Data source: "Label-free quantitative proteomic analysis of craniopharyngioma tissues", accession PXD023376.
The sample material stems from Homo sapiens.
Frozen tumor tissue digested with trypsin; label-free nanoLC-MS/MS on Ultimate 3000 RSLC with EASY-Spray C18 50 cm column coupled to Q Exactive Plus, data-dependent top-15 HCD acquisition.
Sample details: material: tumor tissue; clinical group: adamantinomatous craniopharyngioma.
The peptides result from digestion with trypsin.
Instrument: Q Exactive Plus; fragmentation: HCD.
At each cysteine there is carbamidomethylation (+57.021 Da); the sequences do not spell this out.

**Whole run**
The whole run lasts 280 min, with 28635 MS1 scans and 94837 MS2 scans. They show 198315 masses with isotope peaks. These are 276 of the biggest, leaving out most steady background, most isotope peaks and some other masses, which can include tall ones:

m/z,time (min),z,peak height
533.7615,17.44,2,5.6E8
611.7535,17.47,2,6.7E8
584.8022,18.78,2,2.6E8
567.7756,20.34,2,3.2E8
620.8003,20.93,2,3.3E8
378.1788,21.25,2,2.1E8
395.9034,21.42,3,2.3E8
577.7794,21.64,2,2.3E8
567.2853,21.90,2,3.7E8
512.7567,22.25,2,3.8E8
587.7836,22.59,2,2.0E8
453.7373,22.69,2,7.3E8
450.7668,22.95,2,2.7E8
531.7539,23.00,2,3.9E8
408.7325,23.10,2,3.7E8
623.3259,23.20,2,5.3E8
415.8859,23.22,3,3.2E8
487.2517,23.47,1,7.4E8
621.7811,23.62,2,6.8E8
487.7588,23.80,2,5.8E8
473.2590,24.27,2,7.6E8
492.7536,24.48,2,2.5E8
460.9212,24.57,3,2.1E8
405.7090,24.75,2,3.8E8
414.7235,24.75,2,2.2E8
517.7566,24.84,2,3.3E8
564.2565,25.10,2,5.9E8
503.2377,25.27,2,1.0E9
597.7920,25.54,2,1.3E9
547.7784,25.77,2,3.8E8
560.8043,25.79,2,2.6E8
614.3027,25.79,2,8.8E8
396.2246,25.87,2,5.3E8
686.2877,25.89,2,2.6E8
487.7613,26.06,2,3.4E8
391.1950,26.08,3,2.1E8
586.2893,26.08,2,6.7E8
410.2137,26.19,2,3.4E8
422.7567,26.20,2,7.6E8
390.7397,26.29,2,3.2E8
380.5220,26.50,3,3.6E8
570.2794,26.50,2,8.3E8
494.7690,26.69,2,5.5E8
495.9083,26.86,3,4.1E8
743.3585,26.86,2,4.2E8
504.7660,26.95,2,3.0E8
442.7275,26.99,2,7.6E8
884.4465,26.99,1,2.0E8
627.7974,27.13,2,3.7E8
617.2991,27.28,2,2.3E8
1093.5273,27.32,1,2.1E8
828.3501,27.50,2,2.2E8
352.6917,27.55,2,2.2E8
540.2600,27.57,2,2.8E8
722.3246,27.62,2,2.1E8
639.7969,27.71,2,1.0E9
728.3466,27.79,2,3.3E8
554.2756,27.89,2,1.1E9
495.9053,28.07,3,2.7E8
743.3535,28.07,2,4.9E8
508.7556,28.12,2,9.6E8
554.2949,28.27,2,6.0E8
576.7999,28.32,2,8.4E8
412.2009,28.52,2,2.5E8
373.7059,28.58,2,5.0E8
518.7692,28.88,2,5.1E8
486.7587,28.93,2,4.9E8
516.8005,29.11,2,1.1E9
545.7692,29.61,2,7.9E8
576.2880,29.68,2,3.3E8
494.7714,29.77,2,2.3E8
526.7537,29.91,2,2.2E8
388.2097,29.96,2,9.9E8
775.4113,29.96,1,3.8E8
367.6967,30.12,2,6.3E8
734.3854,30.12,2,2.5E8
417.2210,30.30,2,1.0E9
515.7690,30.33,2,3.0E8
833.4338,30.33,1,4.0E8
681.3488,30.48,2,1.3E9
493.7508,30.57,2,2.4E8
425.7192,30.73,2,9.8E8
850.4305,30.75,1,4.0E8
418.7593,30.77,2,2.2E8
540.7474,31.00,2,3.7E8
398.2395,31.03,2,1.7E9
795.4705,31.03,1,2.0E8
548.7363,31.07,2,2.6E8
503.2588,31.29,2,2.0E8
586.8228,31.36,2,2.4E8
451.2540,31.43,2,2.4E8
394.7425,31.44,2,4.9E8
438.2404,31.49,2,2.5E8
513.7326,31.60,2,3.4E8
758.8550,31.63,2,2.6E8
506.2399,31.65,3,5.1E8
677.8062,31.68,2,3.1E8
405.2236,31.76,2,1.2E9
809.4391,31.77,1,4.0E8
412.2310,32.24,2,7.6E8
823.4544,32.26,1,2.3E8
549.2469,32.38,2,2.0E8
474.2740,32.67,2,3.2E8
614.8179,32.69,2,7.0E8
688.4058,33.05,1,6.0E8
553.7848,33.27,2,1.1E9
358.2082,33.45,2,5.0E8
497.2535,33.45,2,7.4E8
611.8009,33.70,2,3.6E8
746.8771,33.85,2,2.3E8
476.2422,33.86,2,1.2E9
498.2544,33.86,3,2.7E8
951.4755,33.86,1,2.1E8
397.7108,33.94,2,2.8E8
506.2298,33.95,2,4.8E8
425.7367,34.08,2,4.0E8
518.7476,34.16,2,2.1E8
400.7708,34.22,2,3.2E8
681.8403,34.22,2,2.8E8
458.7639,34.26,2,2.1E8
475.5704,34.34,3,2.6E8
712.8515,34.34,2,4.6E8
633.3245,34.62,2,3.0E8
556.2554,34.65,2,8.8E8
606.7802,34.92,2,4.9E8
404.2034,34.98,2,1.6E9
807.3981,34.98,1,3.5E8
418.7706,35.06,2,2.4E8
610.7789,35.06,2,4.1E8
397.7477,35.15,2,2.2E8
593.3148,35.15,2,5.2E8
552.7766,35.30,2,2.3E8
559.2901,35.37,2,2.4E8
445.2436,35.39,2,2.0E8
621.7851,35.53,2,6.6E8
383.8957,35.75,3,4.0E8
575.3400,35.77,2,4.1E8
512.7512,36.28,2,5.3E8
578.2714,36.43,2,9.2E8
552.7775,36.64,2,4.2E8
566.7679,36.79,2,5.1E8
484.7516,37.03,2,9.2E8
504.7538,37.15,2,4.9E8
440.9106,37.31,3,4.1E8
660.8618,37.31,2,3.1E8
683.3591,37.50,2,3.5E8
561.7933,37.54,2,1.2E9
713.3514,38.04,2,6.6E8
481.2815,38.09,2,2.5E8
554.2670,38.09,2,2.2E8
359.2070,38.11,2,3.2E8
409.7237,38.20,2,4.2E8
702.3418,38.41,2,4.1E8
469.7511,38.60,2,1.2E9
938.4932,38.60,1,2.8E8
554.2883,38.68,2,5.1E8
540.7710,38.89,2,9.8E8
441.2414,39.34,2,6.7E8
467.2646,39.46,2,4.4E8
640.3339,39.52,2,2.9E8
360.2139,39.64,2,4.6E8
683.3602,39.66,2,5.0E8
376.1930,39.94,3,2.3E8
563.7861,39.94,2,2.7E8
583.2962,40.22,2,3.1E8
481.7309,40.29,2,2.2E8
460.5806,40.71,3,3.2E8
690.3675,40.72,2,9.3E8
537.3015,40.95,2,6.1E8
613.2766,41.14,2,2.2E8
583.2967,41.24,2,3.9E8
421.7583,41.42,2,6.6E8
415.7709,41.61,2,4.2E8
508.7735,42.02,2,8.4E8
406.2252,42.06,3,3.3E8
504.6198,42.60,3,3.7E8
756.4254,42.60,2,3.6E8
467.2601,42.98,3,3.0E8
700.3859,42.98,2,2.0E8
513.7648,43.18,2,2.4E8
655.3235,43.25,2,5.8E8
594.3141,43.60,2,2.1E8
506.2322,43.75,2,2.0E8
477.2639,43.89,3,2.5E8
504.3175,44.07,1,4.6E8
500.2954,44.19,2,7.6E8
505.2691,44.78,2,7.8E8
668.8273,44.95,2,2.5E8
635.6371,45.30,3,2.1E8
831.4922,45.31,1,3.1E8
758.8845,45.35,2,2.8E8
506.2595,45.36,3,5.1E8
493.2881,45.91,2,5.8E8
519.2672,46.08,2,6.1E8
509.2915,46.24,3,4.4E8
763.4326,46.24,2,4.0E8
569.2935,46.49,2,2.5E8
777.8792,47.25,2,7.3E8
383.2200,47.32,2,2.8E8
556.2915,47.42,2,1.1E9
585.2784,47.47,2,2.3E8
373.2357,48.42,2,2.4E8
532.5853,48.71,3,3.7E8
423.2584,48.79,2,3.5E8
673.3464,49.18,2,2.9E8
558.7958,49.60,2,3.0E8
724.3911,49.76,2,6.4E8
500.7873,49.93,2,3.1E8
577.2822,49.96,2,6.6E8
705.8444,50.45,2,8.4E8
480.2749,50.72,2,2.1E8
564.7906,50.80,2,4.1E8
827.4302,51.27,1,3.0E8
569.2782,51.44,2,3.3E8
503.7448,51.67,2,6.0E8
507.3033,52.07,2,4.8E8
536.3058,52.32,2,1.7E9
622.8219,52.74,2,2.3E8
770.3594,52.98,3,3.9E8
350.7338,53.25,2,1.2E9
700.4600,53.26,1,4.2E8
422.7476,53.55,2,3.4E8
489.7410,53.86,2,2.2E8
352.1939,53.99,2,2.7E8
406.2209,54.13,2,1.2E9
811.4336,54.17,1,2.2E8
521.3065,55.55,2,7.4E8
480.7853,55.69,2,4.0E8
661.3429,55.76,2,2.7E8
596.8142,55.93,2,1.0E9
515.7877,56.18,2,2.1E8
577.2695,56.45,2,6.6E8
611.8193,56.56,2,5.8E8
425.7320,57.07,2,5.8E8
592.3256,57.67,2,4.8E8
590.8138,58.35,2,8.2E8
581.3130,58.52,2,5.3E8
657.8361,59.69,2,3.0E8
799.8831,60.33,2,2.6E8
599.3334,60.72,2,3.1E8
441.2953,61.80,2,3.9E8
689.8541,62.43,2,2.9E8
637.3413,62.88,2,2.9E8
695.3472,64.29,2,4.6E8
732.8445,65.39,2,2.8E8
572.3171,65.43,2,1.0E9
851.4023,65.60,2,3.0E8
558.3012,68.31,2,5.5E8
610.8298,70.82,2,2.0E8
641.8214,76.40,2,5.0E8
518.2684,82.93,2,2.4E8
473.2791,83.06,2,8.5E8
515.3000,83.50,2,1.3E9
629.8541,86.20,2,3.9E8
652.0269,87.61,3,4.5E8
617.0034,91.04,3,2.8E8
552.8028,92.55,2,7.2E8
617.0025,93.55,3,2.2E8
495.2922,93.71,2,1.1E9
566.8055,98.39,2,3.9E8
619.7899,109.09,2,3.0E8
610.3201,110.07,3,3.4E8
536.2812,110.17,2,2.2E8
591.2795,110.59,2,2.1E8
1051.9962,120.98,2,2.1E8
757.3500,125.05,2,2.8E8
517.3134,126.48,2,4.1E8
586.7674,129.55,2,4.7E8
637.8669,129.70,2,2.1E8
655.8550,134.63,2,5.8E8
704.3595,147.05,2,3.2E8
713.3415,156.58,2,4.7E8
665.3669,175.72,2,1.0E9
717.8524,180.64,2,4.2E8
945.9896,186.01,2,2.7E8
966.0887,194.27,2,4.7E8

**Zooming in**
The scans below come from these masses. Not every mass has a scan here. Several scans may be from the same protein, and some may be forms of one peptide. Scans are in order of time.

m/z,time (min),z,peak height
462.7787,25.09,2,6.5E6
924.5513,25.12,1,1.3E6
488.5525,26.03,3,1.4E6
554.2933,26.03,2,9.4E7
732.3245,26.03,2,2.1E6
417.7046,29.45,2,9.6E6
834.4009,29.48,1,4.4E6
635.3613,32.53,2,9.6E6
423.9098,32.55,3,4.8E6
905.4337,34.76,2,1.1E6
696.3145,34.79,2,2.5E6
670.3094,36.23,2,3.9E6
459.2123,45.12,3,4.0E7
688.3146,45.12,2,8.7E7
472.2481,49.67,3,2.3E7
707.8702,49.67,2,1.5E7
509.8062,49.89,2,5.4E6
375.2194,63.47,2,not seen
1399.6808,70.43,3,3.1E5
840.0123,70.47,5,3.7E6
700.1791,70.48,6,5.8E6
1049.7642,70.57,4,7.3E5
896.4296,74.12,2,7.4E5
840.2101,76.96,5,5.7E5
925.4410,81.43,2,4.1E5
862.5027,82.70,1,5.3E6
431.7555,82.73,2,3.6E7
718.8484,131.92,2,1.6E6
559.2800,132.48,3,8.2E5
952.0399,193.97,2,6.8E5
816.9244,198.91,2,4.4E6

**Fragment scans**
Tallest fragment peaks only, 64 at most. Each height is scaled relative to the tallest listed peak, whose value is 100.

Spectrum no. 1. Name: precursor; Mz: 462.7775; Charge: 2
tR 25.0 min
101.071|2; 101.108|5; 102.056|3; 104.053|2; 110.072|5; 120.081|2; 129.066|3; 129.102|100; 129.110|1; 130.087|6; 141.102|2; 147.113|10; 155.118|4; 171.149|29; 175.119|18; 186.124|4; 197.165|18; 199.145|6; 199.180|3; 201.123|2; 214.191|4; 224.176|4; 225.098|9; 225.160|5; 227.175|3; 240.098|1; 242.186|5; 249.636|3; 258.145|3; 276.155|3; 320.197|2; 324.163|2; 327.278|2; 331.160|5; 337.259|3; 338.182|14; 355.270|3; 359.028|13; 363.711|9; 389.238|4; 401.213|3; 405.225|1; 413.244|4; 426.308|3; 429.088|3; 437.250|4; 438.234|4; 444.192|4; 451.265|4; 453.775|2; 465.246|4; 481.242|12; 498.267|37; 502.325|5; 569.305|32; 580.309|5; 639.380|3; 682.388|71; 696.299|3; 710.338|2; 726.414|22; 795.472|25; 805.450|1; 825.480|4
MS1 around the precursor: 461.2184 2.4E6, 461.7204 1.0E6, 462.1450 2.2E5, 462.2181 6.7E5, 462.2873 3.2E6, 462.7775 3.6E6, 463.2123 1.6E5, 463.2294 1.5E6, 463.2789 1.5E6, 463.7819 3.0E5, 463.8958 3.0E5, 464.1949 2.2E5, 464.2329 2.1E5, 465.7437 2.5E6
Marked peaks: y1-H2O = 129.102, a2 = 171.149, y6 = 726.414, SHL internal = 338.182, y1 = 147.113, y6(2+) = 363.711, b2 = 199.145, y1-NH3 = 130.087, y4 = 502.325, Imm-H = 110.072, Imm-K = 101.108, VSHL internal = 437.250, SHLI internal = 451.265, y3 = 389.238, y7(2+) = 413.244, y7 = 825.480, y2-H2O = 258.145, Imm-E = 102.056, y2 = 276.155, y5 = 639.380, y5(2+) = 320.197, parent-H2O(2+) = 453.775, VSH internal = 324.163, b4-H2O = 405.225
Sequence: VVSHLIEK
Confidence: 99%
From: Plakophilin-3 (PKP3, Q9Y446)

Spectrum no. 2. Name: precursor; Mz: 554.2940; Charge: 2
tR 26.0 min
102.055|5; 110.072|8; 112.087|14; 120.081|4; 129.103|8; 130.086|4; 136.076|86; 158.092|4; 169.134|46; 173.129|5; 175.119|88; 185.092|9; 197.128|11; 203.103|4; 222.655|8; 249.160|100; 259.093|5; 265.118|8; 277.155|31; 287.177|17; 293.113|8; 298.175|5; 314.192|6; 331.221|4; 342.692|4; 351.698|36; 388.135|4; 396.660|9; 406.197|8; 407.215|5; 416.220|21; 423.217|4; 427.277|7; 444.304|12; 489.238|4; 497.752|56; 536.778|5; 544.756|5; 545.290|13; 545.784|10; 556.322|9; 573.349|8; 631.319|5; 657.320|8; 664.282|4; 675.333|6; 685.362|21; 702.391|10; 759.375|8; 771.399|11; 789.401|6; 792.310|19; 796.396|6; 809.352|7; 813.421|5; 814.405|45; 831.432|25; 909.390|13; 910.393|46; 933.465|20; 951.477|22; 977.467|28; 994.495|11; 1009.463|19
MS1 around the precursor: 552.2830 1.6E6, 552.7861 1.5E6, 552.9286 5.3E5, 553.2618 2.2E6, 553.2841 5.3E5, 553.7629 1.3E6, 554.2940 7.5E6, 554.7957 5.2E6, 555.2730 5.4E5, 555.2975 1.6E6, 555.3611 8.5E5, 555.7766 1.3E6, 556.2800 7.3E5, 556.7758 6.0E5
Marked peaks: y1 = 175.119, Imm-Y = 136.076, y5(2+) = 351.698, y5-NH3 = 685.362, b7 = 933.465, y4(2+) = 287.177, Imm-R-NH3 = 112.087, parent-H2O(2+) = 545.290, y3 = 444.304, y5 = 702.391, parent-NH3(2+) = 545.784, y4-NH3 = 556.322, y4 = 573.349, a2 = 265.118, b2 = 293.113, b3 = 406.197, y3-NH3 = 427.277, a1 = 102.055, y5-H2O(2+) = 342.692, y1-NH3 = 158.092, b5 = 664.282
Sequence: EYIEERLR
Confidence: 75%

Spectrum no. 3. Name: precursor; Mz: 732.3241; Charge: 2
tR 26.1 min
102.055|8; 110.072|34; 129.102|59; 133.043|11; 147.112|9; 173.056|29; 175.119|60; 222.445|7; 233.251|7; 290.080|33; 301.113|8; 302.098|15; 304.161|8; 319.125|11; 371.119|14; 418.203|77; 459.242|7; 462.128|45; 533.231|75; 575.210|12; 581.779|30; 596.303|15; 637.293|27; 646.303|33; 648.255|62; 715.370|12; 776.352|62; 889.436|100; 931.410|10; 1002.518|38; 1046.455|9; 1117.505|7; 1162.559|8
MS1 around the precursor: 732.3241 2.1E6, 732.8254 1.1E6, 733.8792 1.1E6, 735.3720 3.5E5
Marked peaks: y7 = 889.436, y3 = 418.203, y4 = 533.231, y5 = 648.255, y6 = 776.352, y1 = 175.119, b4 = 462.128, y8 = 1002.518, y10(2+) = 646.303, EC internal = 290.080, y9(2+) = 581.779, b2 = 173.056, y10-H2O(2+) = 637.293, b3 = 302.098, b5 = 575.210, Imm-C(cam) = 133.043, b8 = 931.410, b9 = 1046.455, Imm-E = 102.055, y2 = 304.161, y9 = 1162.559
Sequence: GDECILKDN(deam)NER
Confidence: 98%
From: Desmoplakin (DSP, P15924)

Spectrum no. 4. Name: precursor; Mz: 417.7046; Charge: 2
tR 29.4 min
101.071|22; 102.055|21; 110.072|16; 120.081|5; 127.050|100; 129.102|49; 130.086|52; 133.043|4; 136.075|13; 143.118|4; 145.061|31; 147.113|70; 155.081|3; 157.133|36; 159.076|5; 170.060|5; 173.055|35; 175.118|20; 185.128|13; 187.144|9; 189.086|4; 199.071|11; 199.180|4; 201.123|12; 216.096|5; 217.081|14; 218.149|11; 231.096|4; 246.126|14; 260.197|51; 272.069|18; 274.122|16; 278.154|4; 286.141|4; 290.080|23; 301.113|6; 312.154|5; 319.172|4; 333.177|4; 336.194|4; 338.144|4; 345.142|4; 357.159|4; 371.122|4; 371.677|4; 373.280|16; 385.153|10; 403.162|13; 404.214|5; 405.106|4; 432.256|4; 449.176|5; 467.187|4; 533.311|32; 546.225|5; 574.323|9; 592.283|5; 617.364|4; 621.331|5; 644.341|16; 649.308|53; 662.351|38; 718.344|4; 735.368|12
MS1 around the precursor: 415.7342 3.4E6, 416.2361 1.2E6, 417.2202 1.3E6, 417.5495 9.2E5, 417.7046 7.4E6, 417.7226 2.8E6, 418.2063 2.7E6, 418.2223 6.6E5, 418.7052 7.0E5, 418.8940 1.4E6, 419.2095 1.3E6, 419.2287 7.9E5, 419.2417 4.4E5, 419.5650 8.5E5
Relative to scan 3, the neutral mass is about 629.24 Da lighter. Recurring here: that scan's b2. Shifted by that mass: that scan's y6 to 147.113 (y1 here), y7 to 260.197 (y2 here), y8 to 373.280 (y3 here), y9 to 533.311 (y4 here).
Marked peaks: y1 = 147.113, y1-NH3 = 130.086, y2 = 260.197, y1-H2O = 129.102, y5 = 662.351, b2 = 173.055, y4 = 533.311, a2 = 145.061, Imm-E = 102.055, y3 = 373.280, y5-H2O = 644.341, ECI internal = 403.162, ECI-H2O internal = 385.153, DEC internal = 405.106, Imm-C(cam) = 133.043
Sequence: GDECILK
Confidence: 99%
From: Desmoplakin (DSP, P15924)

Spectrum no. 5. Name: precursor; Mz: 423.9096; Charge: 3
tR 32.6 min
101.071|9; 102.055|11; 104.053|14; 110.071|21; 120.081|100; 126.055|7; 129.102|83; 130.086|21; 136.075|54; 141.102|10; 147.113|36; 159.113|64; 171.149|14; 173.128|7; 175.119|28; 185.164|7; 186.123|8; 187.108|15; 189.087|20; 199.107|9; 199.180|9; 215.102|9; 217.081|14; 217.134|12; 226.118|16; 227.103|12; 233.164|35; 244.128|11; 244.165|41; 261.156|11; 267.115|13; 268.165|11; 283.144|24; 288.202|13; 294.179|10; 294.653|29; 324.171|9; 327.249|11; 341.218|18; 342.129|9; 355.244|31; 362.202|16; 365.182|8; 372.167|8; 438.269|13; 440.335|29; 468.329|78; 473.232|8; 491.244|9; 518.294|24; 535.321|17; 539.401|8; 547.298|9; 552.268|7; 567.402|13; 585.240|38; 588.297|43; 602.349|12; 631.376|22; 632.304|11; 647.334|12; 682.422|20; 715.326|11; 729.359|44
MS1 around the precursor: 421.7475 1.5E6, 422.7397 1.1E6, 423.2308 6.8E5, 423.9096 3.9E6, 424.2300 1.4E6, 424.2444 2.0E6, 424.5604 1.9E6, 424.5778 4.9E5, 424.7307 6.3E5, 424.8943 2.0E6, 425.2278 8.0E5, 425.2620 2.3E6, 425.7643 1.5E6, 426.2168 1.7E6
Marked peaks: b2-NH3(2+) = 120.081, y1-H2O = 129.102, b4 = 468.329, y5 = 588.297, y1 = 147.113, b3 = 355.244, a4 = 440.335, y5(2+) = 294.653, y1-NH3 = 130.086, b6 = 682.422, y3 = 362.202, b5 = 567.402, Imm-E = 102.055, a3 = 327.249, y2-NH3 = 244.128, y2 = 261.156, DPE internal = 342.129, y4 = 491.244, a5 = 539.401, y4-H2O = 473.232
Sequence: RVVIVDPETNK
Confidence: 99%
From: Desmoplakin (DSP, P15924)

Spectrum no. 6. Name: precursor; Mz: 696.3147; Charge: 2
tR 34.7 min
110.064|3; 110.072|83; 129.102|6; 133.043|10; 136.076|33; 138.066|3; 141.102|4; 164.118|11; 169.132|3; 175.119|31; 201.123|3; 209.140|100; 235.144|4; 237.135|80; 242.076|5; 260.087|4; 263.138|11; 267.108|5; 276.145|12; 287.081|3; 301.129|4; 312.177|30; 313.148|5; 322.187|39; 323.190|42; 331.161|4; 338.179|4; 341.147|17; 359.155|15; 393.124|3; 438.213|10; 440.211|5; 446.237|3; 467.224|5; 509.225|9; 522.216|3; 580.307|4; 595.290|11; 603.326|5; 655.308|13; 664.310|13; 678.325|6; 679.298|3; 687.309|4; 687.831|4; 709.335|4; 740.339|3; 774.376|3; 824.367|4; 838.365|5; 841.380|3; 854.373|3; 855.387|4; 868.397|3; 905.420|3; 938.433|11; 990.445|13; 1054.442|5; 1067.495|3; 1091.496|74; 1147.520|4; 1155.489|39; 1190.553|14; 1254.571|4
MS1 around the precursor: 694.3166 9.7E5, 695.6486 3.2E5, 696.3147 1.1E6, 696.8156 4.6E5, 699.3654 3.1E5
Marked peaks: a2 = 209.140, Imm-H = 110.072, b2 = 237.135, y9-CH4SO = 1091.496, y9 = 1155.489, y1 = 175.119, y10-CH4SO = 1190.553, y8-CH4SO = 990.445, parent-CH4SO(2+) = 664.310, Imm-C(cam) = 133.043, y8 = 1054.442, y6 = 838.365, parent-H2O(2+) = 687.309, y5-NH3(2+) = 331.161, y10 = 1254.571, b3 = 338.179, VT internal = 201.123
Sequence: HVTSECLGWM(ox)R
Confidence: 98%
From: Desmoplakin (DSP, P15924)

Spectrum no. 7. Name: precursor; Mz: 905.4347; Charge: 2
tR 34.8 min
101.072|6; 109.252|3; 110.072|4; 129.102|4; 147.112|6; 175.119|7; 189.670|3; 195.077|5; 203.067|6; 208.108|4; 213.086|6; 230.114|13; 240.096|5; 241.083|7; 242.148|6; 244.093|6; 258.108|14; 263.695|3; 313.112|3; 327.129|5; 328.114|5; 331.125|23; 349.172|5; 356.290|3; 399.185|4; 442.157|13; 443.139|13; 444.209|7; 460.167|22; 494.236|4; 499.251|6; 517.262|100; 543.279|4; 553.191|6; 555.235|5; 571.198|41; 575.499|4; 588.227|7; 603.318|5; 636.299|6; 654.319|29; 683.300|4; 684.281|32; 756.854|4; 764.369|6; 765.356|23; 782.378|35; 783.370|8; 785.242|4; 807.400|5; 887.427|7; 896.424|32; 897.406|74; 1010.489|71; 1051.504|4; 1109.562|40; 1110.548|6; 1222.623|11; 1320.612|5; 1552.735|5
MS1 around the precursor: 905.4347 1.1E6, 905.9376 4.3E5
Marked peaks: y5 = 517.262, y8 = 897.406, y9 = 1010.489, b5-NH3 = 571.198, y10 = 1109.562, y7 = 782.378, b6-NH3 = 684.281, parent-H2O(2+) = 896.424, y6 = 654.319, SDQ internal = 331.125, y7-NH3 = 765.356, b4 = 460.167, b2 = 258.108, b4-H2O = 442.157, b4-NH3 = 443.139, a2 = 230.114, b5 = 588.227, b2-NH3 = 241.083, SDQL internal = 444.209, SD internal = 203.067, y1 = 147.112, DQ internal = 244.093, y7-H2O = 764.369, y5-H2O = 499.251, a1 = 101.072, QL internal = 242.148, b3-NH3 = 328.114, y3 = 349.172, b2-H2O = 240.096, b3-H2O = 327.129, y11-NH3(2+) = 603.318, y1-H2O = 129.102, b6-H2O = 683.300, LN(deam)QH internal = 494.236, Imm-H = 110.072, SDQ-H2O internal = 313.112
Sequence: QESDQLVLN(deam)QHPASDK
Confidence: 98%
From: Desmoplakin (DSP, P15924)

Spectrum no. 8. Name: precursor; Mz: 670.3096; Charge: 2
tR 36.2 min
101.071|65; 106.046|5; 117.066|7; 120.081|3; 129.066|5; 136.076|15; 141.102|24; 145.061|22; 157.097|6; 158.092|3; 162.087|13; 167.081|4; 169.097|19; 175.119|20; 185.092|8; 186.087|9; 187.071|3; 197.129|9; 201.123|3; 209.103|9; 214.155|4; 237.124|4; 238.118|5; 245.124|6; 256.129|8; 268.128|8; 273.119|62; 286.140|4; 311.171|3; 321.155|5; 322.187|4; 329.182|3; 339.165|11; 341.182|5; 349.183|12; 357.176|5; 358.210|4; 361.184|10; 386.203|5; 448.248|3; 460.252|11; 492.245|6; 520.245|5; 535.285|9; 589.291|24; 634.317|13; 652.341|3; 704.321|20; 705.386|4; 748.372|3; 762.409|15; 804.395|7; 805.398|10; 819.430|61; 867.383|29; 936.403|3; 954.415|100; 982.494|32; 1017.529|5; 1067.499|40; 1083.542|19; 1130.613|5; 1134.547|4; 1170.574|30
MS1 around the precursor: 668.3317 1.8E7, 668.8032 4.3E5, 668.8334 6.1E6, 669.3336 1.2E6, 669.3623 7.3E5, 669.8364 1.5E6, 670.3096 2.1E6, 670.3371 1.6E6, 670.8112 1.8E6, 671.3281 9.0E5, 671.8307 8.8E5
Marked peaks: y8 = 954.415, Imm-Q = 101.071, b3 = 273.119, y9 = 1067.499, y7 = 867.383, y5 = 589.291, b2 = 145.061, y1 = 175.119, y6 = 704.321, Imm-Y = 136.076, y4 = 460.252, y3 = 361.184, GQ internal = 186.087, EVG-H2O internal = 268.128, a2 = 117.066, QISY internal = 492.245, a3 = 245.124, VG internal = 157.097, b4 = 386.203, EVG internal = 286.140, a4 = 358.210, y1-NH3 = 158.092, y8-H2O = 936.403, QIS-H2O internal = 311.171, IS internal = 201.123, QIS internal = 329.182, GE internal = 187.071
Sequence: SGQISYDEVGER
Confidence: 99%
From: Desmoplakin (DSP, P15924)

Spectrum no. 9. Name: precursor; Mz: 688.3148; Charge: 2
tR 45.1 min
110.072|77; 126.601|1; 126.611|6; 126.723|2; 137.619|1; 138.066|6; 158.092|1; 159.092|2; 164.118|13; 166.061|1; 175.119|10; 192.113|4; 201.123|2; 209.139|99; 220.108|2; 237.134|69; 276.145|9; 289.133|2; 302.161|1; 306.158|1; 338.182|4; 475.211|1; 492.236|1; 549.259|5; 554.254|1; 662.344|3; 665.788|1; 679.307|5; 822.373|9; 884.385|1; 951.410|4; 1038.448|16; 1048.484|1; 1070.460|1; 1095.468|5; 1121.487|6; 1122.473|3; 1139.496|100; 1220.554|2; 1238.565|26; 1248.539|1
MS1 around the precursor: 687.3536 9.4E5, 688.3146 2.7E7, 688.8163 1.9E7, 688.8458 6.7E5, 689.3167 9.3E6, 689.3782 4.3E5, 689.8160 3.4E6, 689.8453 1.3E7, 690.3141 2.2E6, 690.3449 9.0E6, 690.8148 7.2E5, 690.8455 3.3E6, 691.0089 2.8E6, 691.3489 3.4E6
Compared with scan 6, this peptide measures about 16.00 Da lighter. Recurring here: that scan's b2, b3 and y1. Shifted by that mass: scan 6's y6 to 822.373, y8 to 1038.448, y9 to 1139.496, y10 to 1238.565.
Marked peaks: y9 = 1139.496, a2 = 209.139, Imm-H = 110.072, b2 = 237.134, y10 = 1238.565, y8 = 1038.448, y1 = 175.119, y6 = 822.373, y9-H2O = 1121.487, parent-H2O(2+) = 679.307, y4 = 549.259, b3 = 338.182, y7 = 951.410, y5 = 662.344, y9-NH3 = 1122.473, y2-NH3 = 289.133, Imm-W = 159.092, y10-H2O = 1220.554, VT internal = 201.123, y2 = 306.158, b8 = 884.385, b9 = 1070.460, y1-NH3 = 158.092, b5 = 554.254, y3 = 492.236, y3-NH3 = 475.211
Sequence: HVTSECLGWMR
Confidence: 99%
From: Desmoplakin (DSP, P15924)

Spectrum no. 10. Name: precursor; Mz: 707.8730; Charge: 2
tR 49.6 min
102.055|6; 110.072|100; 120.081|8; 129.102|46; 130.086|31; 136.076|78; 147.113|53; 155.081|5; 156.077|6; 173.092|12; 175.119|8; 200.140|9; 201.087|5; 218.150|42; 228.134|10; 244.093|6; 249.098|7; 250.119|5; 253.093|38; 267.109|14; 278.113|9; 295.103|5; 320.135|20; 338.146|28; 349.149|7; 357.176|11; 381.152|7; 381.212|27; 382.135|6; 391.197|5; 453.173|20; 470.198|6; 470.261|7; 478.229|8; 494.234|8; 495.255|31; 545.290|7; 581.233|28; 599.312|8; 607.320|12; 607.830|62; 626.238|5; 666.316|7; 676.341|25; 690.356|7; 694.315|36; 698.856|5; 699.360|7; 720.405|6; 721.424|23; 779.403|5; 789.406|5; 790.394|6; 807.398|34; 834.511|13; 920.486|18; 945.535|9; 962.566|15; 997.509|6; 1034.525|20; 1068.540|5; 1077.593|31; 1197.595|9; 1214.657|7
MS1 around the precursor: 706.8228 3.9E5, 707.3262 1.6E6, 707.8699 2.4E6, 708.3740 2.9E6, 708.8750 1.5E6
Marked peaks: Imm-H = 110.072, Imm-Y = 136.076, y10(2+) = 607.830, y1 = 147.113, y1-H2O = 129.102, y2 = 218.150, HD internal = 253.093, b6 = 694.315, b7 = 807.398, y4 = 495.255, y1-NH3 = 130.086, y9 = 1077.593, b3 = 338.146, b5 = 581.233, y3 = 381.212, y6 = 721.424, b3-H2O = 320.135, b9 = 1034.525, b4 = 453.173, b8 = 920.486, y8 = 962.566, EH internal = 267.109, y7 = 834.511, a2 = 173.092, DQL internal = 357.176, LN internal = 228.134, y8-NH3 = 945.535, y2-H2O = 200.140, NY internal = 278.113, b10 = 1197.595, y10-NH3(2+) = 599.312, y4-NH3 = 478.229, HDQL internal = 494.234, NYA internal = 349.149, HDQ internal = 381.152, EH-H2O internal = 249.098, DQLL internal = 470.261, a6 = 666.316, parent-NH3(2+) = 699.360, y10 = 1214.657, DQ internal = 244.093, EHD internal = 382.135, Imm-E = 102.055, a7 = 779.403, b2 = 201.087, NY-CO internal = 250.119, LNY internal = 391.197
Sequence: AEHDQLLLNYAK
Confidence: 99%
From: Lamin-B1 (LMNB1, P20700)

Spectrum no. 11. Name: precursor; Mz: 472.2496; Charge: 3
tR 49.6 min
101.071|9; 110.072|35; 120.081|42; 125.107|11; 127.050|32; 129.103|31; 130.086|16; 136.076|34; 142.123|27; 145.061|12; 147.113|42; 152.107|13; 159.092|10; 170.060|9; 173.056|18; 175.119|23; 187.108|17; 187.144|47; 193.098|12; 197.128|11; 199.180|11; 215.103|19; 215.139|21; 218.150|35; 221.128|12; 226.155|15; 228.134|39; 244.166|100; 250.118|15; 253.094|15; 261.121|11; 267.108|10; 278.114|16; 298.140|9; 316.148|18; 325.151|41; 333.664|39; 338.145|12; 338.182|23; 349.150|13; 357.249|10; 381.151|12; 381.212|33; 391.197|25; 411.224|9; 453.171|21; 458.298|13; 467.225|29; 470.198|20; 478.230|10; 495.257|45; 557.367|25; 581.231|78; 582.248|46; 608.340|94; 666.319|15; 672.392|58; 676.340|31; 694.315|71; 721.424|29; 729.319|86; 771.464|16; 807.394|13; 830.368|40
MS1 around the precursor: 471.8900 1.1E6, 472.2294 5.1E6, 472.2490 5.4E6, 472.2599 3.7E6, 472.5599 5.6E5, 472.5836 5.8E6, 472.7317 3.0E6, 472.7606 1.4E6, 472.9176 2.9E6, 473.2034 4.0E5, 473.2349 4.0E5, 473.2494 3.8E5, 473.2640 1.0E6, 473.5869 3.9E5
The same neutral mass as scan 10, in a different charge state and at about the same time. The peaks in common include scan 10's b5, b6, b7, y1, y2, y3, y4 and y6.
Marked peaks: y5 = 608.340, b5 = 581.231, b6 = 694.315, y4 = 495.257, y1 = 147.113, Imm-H = 110.072, y2 = 218.150, Imm-Y = 136.076, y3 = 381.212, y1-H2O = 129.103, y6 = 721.424, LNY internal = 391.197, b4 = 453.171, y1-NH3 = 130.086, a6 = 666.319, b7 = 807.394, NYA internal = 349.150, b3 = 338.145, HDQ internal = 381.151, y4-NH3 = 478.230, Imm-Q = 101.071
Sequence: AEHDQLLLNYAK
Confidence: 99%
From: Lamin-B1 (LMNB1, P20700)

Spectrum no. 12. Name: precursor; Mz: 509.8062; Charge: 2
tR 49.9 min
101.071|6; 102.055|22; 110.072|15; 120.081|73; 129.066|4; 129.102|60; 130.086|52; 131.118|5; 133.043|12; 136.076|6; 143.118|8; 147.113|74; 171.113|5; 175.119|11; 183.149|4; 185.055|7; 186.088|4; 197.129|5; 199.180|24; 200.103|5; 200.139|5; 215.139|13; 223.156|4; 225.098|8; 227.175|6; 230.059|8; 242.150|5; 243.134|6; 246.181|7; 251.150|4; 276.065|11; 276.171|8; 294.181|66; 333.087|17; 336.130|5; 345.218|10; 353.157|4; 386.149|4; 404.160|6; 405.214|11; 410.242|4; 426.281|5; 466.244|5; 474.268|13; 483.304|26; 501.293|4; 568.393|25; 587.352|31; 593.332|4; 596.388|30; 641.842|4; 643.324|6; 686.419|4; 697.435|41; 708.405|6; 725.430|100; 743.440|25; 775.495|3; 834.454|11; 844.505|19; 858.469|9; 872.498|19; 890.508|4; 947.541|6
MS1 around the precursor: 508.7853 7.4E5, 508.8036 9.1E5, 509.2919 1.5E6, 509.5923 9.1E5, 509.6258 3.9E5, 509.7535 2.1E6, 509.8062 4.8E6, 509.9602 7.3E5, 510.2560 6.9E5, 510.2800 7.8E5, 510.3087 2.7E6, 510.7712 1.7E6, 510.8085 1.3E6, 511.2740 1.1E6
Marked peaks: b7 = 725.430, y1 = 147.113, Imm-F = 120.081, y2 = 294.181, y1-H2O = 129.102, y1-NH3 = 130.086, a7 = 697.435, b6 = 596.388, b5 = 483.304, a6 = 568.393, Imm-E = 102.055, b8 = 872.498, a8 = 844.505, IE-CO internal = 215.139, y3-H2O = 405.214, GL-CO internal = 143.118, y2-H2O = 276.171, b7-NH3 = 708.405, IE internal = 243.134, b4 = 426.281, GL internal = 171.113, parent-NH3(2+) = 501.293, y5 = 593.332
Sequence: RGLVGIEFK
Confidence: 99%
From: Desmoplakin (DSP, P15924)

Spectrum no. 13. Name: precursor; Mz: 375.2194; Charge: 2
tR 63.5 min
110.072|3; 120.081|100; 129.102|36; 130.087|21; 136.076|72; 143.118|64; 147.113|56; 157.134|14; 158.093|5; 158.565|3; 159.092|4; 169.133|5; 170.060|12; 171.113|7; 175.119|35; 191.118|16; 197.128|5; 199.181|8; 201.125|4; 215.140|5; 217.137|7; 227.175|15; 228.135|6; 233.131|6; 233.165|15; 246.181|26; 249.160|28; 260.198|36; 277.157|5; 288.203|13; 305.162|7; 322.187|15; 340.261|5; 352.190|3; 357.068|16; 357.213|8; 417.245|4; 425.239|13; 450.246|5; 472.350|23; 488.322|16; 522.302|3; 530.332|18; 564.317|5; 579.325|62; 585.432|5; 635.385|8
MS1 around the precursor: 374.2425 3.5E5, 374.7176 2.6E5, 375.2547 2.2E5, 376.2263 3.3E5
Marked peaks: Imm-F = 120.081, a2 = 143.118, y5 = 579.325, y1 = 175.119, y2 = 322.187, b2 = 171.113, y2-NH3 = 305.162, b3 = 228.135, y1-NH3 = 158.093, y4 = 522.302
Sequence: GLGSLFR
Confidence: 35%
From: Nesprin-3 (SYNE3, Q6ZMZ3), if the peptide is right

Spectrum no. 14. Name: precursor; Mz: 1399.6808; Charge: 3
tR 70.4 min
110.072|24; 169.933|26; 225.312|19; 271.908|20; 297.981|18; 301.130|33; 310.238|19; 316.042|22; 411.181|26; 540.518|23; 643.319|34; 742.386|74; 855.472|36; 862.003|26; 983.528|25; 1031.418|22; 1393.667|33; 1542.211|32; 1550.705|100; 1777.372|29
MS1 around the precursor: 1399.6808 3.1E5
Marked peaks: y27(2+) = 1550.705, b6 = 742.386, b7 = 855.472, b5 = 643.319, b2 = 301.130, parent-NH3(3+) = 1393.667, y27-NH3(2+) = 1542.211, y31(2+) = 1777.372, b3-H2O = 411.181, b8 = 983.528, Imm-H = 110.072
Sequence: HYQTLVIQLPGYPQHQTVTTTEITHHGTCQDVNHNK with an M+1 precursor
Confidence: 60%
From: Desmoplakin (DSP, P15924), if the peptide is right

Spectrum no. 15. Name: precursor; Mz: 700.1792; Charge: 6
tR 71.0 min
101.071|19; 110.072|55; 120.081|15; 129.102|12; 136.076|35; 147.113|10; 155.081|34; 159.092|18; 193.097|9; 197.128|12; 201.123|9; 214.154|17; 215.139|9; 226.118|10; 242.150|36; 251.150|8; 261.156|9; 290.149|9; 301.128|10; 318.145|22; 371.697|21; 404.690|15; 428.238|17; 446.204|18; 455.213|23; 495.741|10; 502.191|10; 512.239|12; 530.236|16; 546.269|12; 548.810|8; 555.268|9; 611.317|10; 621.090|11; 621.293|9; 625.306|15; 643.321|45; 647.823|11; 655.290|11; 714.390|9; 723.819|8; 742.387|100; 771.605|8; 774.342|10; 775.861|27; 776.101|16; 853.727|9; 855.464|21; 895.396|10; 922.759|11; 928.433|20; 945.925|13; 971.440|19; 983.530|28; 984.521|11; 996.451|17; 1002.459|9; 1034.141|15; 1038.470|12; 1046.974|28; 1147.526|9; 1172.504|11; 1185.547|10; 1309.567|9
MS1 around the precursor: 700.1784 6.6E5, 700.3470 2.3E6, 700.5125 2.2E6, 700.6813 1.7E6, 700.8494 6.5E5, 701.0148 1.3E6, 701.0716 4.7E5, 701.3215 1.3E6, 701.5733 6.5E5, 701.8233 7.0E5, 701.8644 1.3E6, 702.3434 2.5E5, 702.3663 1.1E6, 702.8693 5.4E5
Marked peaks: b6 = 742.387, Imm-H = 110.072, b5 = 643.321, IQ internal = 242.150, Imm-Y = 136.076, PG internal = 155.081, y18(2+) = 1046.974, b8 = 983.530, PGY internal = 318.145, b7 = 855.464, b6(2+) = 371.697, y24(3+) = 928.433, Imm-Q = 101.071, GYPQ internal = 446.204, IQ-CO internal = 214.154, y17(2+) = 996.451, b7(2+) = 428.238, b4 = 530.236, b5-H2O = 625.306, y27(3+) = 1034.141, y16(2+) = 945.925, TL-H2O internal = 197.128, y18-NH3(2+) = 1038.470, y1-H2O = 129.102, y11(2+) = 655.290, y10 = 1172.504, b2 = 301.128, y13(2+) = 774.342, y5 = 611.317, y1 = 147.113, y15(2+) = 895.396, PQ internal = 226.118, TV internal = 201.123, y2 = 261.156, a6 = 714.390, TL internal = 215.139, y11 = 1309.567, y12(2+) = 723.819, b9(2+) = 548.810
Sequence: HYQTLVIQLPGYPQHQTVTTTEITHHGTCQDVNHNK
Confidence: 99%
From: Desmoplakin (DSP, P15924)

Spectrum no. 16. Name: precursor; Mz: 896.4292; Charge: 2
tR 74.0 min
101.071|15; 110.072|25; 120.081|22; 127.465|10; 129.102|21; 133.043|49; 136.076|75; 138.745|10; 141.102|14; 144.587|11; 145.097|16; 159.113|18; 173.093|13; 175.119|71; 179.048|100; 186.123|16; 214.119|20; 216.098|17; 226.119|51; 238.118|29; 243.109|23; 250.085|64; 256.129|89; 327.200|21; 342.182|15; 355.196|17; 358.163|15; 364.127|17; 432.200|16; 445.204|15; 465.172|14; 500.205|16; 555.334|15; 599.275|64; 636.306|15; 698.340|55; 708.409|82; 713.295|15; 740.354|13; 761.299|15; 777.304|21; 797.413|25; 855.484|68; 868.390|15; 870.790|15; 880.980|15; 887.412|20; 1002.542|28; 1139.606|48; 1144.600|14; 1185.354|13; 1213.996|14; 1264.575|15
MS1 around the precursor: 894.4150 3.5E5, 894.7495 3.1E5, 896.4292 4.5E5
Marked peaks: y6 = 708.409, Imm-Y = 136.076, y1 = 175.119, y7 = 855.484, Imm-C(cam) = 133.043, y9 = 1139.606, y8 = 1002.542, Imm-H = 110.072, Imm-F = 120.081, parent-NH3(2+) = 887.412, b2 = 214.119, a2 = 186.123, HFF internal = 432.200
Sequence: NVCYDHFFPVSHIR with an M+1 precursor
Confidence: 90%
From: Gap junction beta-6 protein (GJB6, O95452)

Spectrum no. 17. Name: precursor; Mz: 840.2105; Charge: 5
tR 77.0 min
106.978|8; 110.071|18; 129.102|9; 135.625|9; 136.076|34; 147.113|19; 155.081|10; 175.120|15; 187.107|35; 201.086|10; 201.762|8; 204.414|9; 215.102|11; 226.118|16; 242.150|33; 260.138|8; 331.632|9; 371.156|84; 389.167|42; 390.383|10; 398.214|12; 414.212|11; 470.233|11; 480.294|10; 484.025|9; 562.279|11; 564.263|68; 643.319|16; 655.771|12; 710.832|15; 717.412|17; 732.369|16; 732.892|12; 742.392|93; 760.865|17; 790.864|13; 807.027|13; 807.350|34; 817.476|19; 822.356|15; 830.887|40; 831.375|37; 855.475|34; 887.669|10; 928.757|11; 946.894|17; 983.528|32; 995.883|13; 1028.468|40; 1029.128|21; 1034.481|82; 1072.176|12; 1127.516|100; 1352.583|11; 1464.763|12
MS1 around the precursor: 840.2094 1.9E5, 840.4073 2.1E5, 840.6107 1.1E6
Relative to scan 15, the neutral mass is about 0.98 Da heavier. The peaks in common include that scan's b5, b6, b7, b8 and y1. Moved by the same mass, divided by the ion's charge: scan 15's y11(2+) to 655.771, y24(3+) to 928.757, y27(3+) to 1034.481.
Marked peaks: b6 = 742.392, y27(3+) = 1034.481, y14(2+) = 831.375, b7 = 855.475, Imm-Y = 136.076, b8 = 983.528, y1 = 147.113, Imm-H = 110.071, b5 = 643.319, y14-H2O(2+) = 822.356, y28(3+) = 1072.176, y3 = 398.214, y11(2+) = 655.771, y24(3+) = 928.757, y1-H2O = 129.102
Sequence: HYQTLVIQLPGYPQHQTVTTTEITHHGTCQDVN(deam)HNK
Confidence: 55%
Close rivals: HYQTLVIQLPGYPQHQTVTTTEITHHGTCQDVNHNK with an M+1 precursor [15%]; HYQTLVIQLPGYPQHQTVTTTEITHHGTCQ(deam)DVNHNK [10%]
From: Desmoplakin (DSP, P15924), if the peptide is right

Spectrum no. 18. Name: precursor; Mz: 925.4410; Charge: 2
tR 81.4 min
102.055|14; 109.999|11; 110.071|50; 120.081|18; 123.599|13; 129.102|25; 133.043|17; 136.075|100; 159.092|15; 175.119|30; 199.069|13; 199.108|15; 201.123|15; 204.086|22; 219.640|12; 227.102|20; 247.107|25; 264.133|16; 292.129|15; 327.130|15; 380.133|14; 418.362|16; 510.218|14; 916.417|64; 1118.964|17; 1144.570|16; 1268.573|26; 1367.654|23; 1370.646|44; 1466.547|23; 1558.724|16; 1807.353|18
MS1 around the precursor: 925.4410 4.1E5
Marked peaks: no ion series assigned
Sequence: unknown

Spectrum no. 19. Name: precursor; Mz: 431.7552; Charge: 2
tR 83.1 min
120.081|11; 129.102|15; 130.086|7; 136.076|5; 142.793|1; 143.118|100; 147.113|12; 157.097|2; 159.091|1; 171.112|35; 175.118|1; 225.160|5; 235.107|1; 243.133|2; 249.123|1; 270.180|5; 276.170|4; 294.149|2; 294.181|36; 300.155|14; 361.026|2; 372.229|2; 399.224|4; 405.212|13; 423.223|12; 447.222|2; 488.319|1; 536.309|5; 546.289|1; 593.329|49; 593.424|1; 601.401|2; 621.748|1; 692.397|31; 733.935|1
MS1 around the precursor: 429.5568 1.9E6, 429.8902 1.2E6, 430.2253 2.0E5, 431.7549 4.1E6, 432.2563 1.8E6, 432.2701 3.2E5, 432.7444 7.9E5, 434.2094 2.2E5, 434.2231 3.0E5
Relative to scan 12, the neutral mass is about 156.10 Da lighter. The peaks in common include scan 12's y1, y2 and y5. Moved by the same mass: scan 12's b4 to 270.180 (b3 here).
Marked peaks: a2 = 143.118, y5 = 593.329, y2 = 294.181, b2 = 171.112, y6 = 692.397, y1-H2O = 129.102, GIE internal = 300.155, y3-H2O = 405.212, y1 = 147.113, y3 = 423.223, Imm-F = 120.081, y1-NH3 = 130.086, b3 = 270.180, y4 = 536.309, VGIE internal = 399.224, y2-H2O = 276.170, VG internal = 157.097, GIEF internal = 447.222, IE internal = 243.133
Sequence: GLVGIEFK
Confidence: 99%
From: Desmoplakin (DSP, P15924)

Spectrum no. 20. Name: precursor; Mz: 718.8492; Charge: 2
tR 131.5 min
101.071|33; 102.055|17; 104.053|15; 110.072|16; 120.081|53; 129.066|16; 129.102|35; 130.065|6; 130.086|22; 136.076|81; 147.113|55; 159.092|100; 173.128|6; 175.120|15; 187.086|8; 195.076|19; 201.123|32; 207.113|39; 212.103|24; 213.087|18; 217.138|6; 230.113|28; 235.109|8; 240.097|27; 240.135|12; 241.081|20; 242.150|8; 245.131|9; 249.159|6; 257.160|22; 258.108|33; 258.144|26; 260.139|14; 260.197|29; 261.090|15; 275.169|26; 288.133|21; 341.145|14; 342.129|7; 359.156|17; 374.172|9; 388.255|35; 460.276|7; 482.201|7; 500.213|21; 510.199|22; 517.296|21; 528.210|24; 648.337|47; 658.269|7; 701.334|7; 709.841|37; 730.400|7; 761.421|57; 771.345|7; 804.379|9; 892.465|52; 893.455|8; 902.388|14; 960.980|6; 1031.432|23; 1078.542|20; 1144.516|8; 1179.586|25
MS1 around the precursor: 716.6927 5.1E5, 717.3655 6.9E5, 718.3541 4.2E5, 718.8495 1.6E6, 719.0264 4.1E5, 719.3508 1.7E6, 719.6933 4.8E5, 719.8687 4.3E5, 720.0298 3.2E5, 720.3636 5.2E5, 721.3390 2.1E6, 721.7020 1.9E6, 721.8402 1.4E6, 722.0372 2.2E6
Marked peaks: Imm-W = 159.092, y6 = 761.421, y1 = 147.113, y7 = 892.465, y5 = 648.337, parent-H2O(2+) = 709.841, y1-H2O = 129.102, y3 = 388.255, a1 = 101.071, b2 = 258.108, a2 = 230.113, b2-H2O = 240.097, y2 = 275.169, y2-NH3 = 258.144, y9 = 1179.586, b4-NH3 = 528.210, b8-H2O = 1031.432, y1-NH3 = 130.086, y2-H2O = 257.160, TW internal = 288.133, y4 = 517.296, y8 = 1078.542, b2-NH3 = 241.081, Imm-E = 102.055, b3 = 359.156, ME internal = 261.090, Imm-M = 104.053, TW-CO internal = 260.139, b7-H2O = 902.388, b3-H2O = 341.145, ML internal = 245.131, LME internal = 374.172, b9-H2O = 1144.516, LQ internal = 242.150, b6-H2O = 771.345, b5-H2O = 658.269, b3-NH3 = 342.129, ML-CO internal = 217.138
Sequence: QETWMLMELQK
Confidence: 99%
From: Desmoplakin (DSP, P15924)

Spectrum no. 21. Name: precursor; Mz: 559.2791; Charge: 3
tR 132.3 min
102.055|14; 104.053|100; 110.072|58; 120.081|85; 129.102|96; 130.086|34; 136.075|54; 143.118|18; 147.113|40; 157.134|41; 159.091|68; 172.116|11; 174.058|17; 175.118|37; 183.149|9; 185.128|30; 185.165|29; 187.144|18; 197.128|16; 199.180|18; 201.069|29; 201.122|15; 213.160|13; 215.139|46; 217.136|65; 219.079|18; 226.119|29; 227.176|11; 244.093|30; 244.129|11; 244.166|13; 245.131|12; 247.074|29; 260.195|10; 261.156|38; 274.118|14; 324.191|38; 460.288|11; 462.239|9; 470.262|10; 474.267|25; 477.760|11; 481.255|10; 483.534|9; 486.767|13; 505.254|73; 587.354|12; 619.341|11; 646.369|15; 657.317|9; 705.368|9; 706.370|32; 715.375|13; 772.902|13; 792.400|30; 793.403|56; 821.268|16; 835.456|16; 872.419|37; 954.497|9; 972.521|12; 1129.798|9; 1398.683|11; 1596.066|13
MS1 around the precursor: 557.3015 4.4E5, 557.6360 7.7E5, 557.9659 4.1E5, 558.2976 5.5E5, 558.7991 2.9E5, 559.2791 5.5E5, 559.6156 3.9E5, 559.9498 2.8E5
Marked peaks: Imm-M = 104.053, y1-H2O = 129.102, Imm-F = 120.081, Imm-W = 159.091, Imm-H = 110.072, y1 = 147.113, y2 = 261.156, y1-NH3 = 130.086, y13-H2O(2+) = 706.370, b2 = 247.074, y5 = 474.267, a2 = 219.079, y8 = 835.456, y9(2+) = 486.767, y14(2+) = 772.902, y13(2+) = 715.375, y9 = 972.521, y6 = 587.354, y2-NH3 = 244.129, y9-H2O(2+) = 477.760, y9-H2O = 954.497
Sequence: MDWGTLHTFIGGVNK
Confidence: 99%
From: Gap junction beta-6 protein (GJB6, O95452)

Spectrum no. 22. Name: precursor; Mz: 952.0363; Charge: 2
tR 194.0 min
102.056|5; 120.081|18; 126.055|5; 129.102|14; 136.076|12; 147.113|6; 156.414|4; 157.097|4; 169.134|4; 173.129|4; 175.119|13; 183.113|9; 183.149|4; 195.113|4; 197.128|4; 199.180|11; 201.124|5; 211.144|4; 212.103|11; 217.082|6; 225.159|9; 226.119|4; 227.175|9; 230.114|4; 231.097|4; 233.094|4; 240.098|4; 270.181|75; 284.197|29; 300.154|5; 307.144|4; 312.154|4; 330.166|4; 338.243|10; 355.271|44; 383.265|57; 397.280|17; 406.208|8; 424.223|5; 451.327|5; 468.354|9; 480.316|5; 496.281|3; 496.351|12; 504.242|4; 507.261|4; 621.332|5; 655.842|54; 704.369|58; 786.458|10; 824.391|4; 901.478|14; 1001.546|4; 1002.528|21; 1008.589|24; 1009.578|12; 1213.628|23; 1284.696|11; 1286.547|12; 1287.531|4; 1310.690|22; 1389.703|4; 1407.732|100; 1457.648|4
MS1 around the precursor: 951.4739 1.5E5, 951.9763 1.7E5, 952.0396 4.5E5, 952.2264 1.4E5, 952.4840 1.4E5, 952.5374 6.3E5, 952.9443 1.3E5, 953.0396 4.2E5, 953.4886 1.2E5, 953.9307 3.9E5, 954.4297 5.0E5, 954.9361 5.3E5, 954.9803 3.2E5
Marked peaks: y13 = 1407.732, b3 = 270.181, y13(2+) = 704.369, b4 = 383.265, y12(2+) = 655.842, a4 = 355.271, GLI internal = 284.197, y11 = 1213.628, y12 = 1310.690, y9 = 1002.528, GLII internal = 397.280, a2 = 129.102, b5 = 496.351, PN internal = 212.103, LI-CO internal = 199.180, a5 = 468.354, LS-H2O internal = 183.113, LI internal = 227.175, PPPN internal = 406.208, y1 = 147.113, LS internal = 201.124, y4 = 507.261, IP internal = 211.144, LS-CO internal = 173.129, IP-CO internal = 183.149, PP internal = 195.113, y2 = 307.144, b2 = 157.097
Sequence: VGLIIPPPNPLAVDLSCK
Confidence: 99%
From: Desmoplakin (DSP, P15924)

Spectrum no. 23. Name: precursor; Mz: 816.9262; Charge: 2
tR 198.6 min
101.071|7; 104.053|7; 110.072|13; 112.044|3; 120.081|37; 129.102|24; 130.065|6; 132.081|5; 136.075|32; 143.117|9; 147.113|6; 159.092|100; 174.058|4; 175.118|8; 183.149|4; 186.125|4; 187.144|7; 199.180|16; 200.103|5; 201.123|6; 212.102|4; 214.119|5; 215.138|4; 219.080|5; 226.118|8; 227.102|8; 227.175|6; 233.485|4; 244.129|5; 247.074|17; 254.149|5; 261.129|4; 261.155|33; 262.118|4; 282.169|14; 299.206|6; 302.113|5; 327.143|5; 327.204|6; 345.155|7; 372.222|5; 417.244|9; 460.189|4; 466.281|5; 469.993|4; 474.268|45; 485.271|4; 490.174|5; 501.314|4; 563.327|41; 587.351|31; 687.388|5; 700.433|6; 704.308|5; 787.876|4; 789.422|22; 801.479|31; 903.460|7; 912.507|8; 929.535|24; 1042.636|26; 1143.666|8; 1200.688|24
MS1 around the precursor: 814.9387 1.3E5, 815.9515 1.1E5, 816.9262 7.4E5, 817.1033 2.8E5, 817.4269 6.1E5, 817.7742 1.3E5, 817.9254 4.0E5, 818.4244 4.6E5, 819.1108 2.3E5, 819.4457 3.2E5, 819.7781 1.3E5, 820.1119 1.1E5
Marked peaks: Imm-W = 159.092, y5 = 474.268, y11-H2O(2+) = 563.327, y2 = 261.155, y6 = 587.351, y8 = 801.479, y10 = 1042.636, y9 = 929.535, y12 = 1200.688, y1-H2O = 129.102, b2 = 247.074, IL-CO internal = 199.180, y4 = 417.244, y9-NH3 = 912.507, y11 = 1143.666, Imm-Q = 101.071, Imm-M = 104.053, WGT internal = 345.155, TL-CO internal = 187.144, LGGV internal = 327.204, y7 = 700.433, y1 = 147.113, IL internal = 227.175, VN internal = 214.119, y2-NH3 = 244.129, b4 = 490.174, b6 = 704.308, WGT-H2O internal = 327.143, a2 = 219.080, DW internal = 302.113, TL internal = 215.138, VN-CO internal = 186.125
Sequence: MDWGTLQTILGGVNK
Confidence: 99%
From: Gap junction beta-2 protein (GJB2, P29033)

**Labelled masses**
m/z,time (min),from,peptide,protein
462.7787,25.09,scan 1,VVSHLIEK,PKP3
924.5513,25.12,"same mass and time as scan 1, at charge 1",VVSHLIEK,PKP3
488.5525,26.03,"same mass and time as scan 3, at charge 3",GDECILKDN(deam)NER,DSP
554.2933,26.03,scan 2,EYIEERLR (uncertain),-
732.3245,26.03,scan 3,GDECILKDN(deam)NER,DSP
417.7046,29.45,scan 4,GDECILK,DSP
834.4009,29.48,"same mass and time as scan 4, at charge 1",GDECILK,DSP
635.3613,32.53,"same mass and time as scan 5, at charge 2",RVVIVDPETNK,DSP
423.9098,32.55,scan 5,RVVIVDPETNK,DSP
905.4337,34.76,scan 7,QESDQLVLN(deam)QHPASDK,DSP
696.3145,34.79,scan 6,HVTSECLGWM(ox)R,DSP
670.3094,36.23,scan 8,SGQISYDEVGER,DSP
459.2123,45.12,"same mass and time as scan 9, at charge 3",HVTSECLGWMR,DSP
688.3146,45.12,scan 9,HVTSECLGWMR,DSP
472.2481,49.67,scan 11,AEHDQLLLNYAK,LMNB1
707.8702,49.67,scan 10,AEHDQLLLNYAK,LMNB1
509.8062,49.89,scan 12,RGLVGIEFK,DSP
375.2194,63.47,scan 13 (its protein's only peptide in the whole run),GLGSLFR (only a guess),"SYNE3, if the peptide is right (rests on one peptide)"
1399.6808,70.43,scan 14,HYQTLVIQLPGYPQHQTVTTTEITHHGTCQDVNHNK with an M+1 precursor (uncertain),"DSP, if the peptide is right"
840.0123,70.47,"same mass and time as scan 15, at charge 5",HYQTLVIQLPGYPQHQTVTTTEITHHGTCQDVNHNK,DSP
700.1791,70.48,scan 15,HYQTLVIQLPGYPQHQTVTTTEITHHGTCQDVNHNK,DSP
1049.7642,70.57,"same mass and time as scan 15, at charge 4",HYQTLVIQLPGYPQHQTVTTTEITHHGTCQDVNHNK,DSP
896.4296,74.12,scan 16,NVCYDHFFPVSHIR with an M+1 precursor,GJB6
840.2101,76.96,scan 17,HYQTLVIQLPGYPQHQTVTTTEITHHGTCQDVN(deam)HNK (uncertain),"DSP, if the peptide is right"
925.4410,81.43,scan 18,unassigned,-
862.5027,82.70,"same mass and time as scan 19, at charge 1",GLVGIEFK,DSP
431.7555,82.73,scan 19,GLVGIEFK,DSP
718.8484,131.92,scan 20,QETWMLMELQK,DSP
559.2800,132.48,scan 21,MDWGTLHTFIGGVNK,GJB6
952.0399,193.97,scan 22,VGLIIPPPNPLAVDLSCK,DSP
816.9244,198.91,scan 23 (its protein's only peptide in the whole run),MDWGTLQTILGGVNK,GJB2 (rests on one peptide)

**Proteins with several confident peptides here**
- Scans 3, 4, 5, 6, 7, 8, 9, 12, 15, 19, 20 and 22: 11 peptides of Desmoplakin (DSP, P15924). These scans cover residues 186-196, 331-346, 479-490, 508-525, 618-653, 664-674, 2238-2249, 2318-2326 and 2465-2475 of its 2871 residues. Scans 14 and 17 may belong here too.
- Scans 16 and 21: 2 peptides of Gap junction beta-6 protein (GJB6, O95452). These scans cover residues 1-15 and 62-75 of its 261 residues.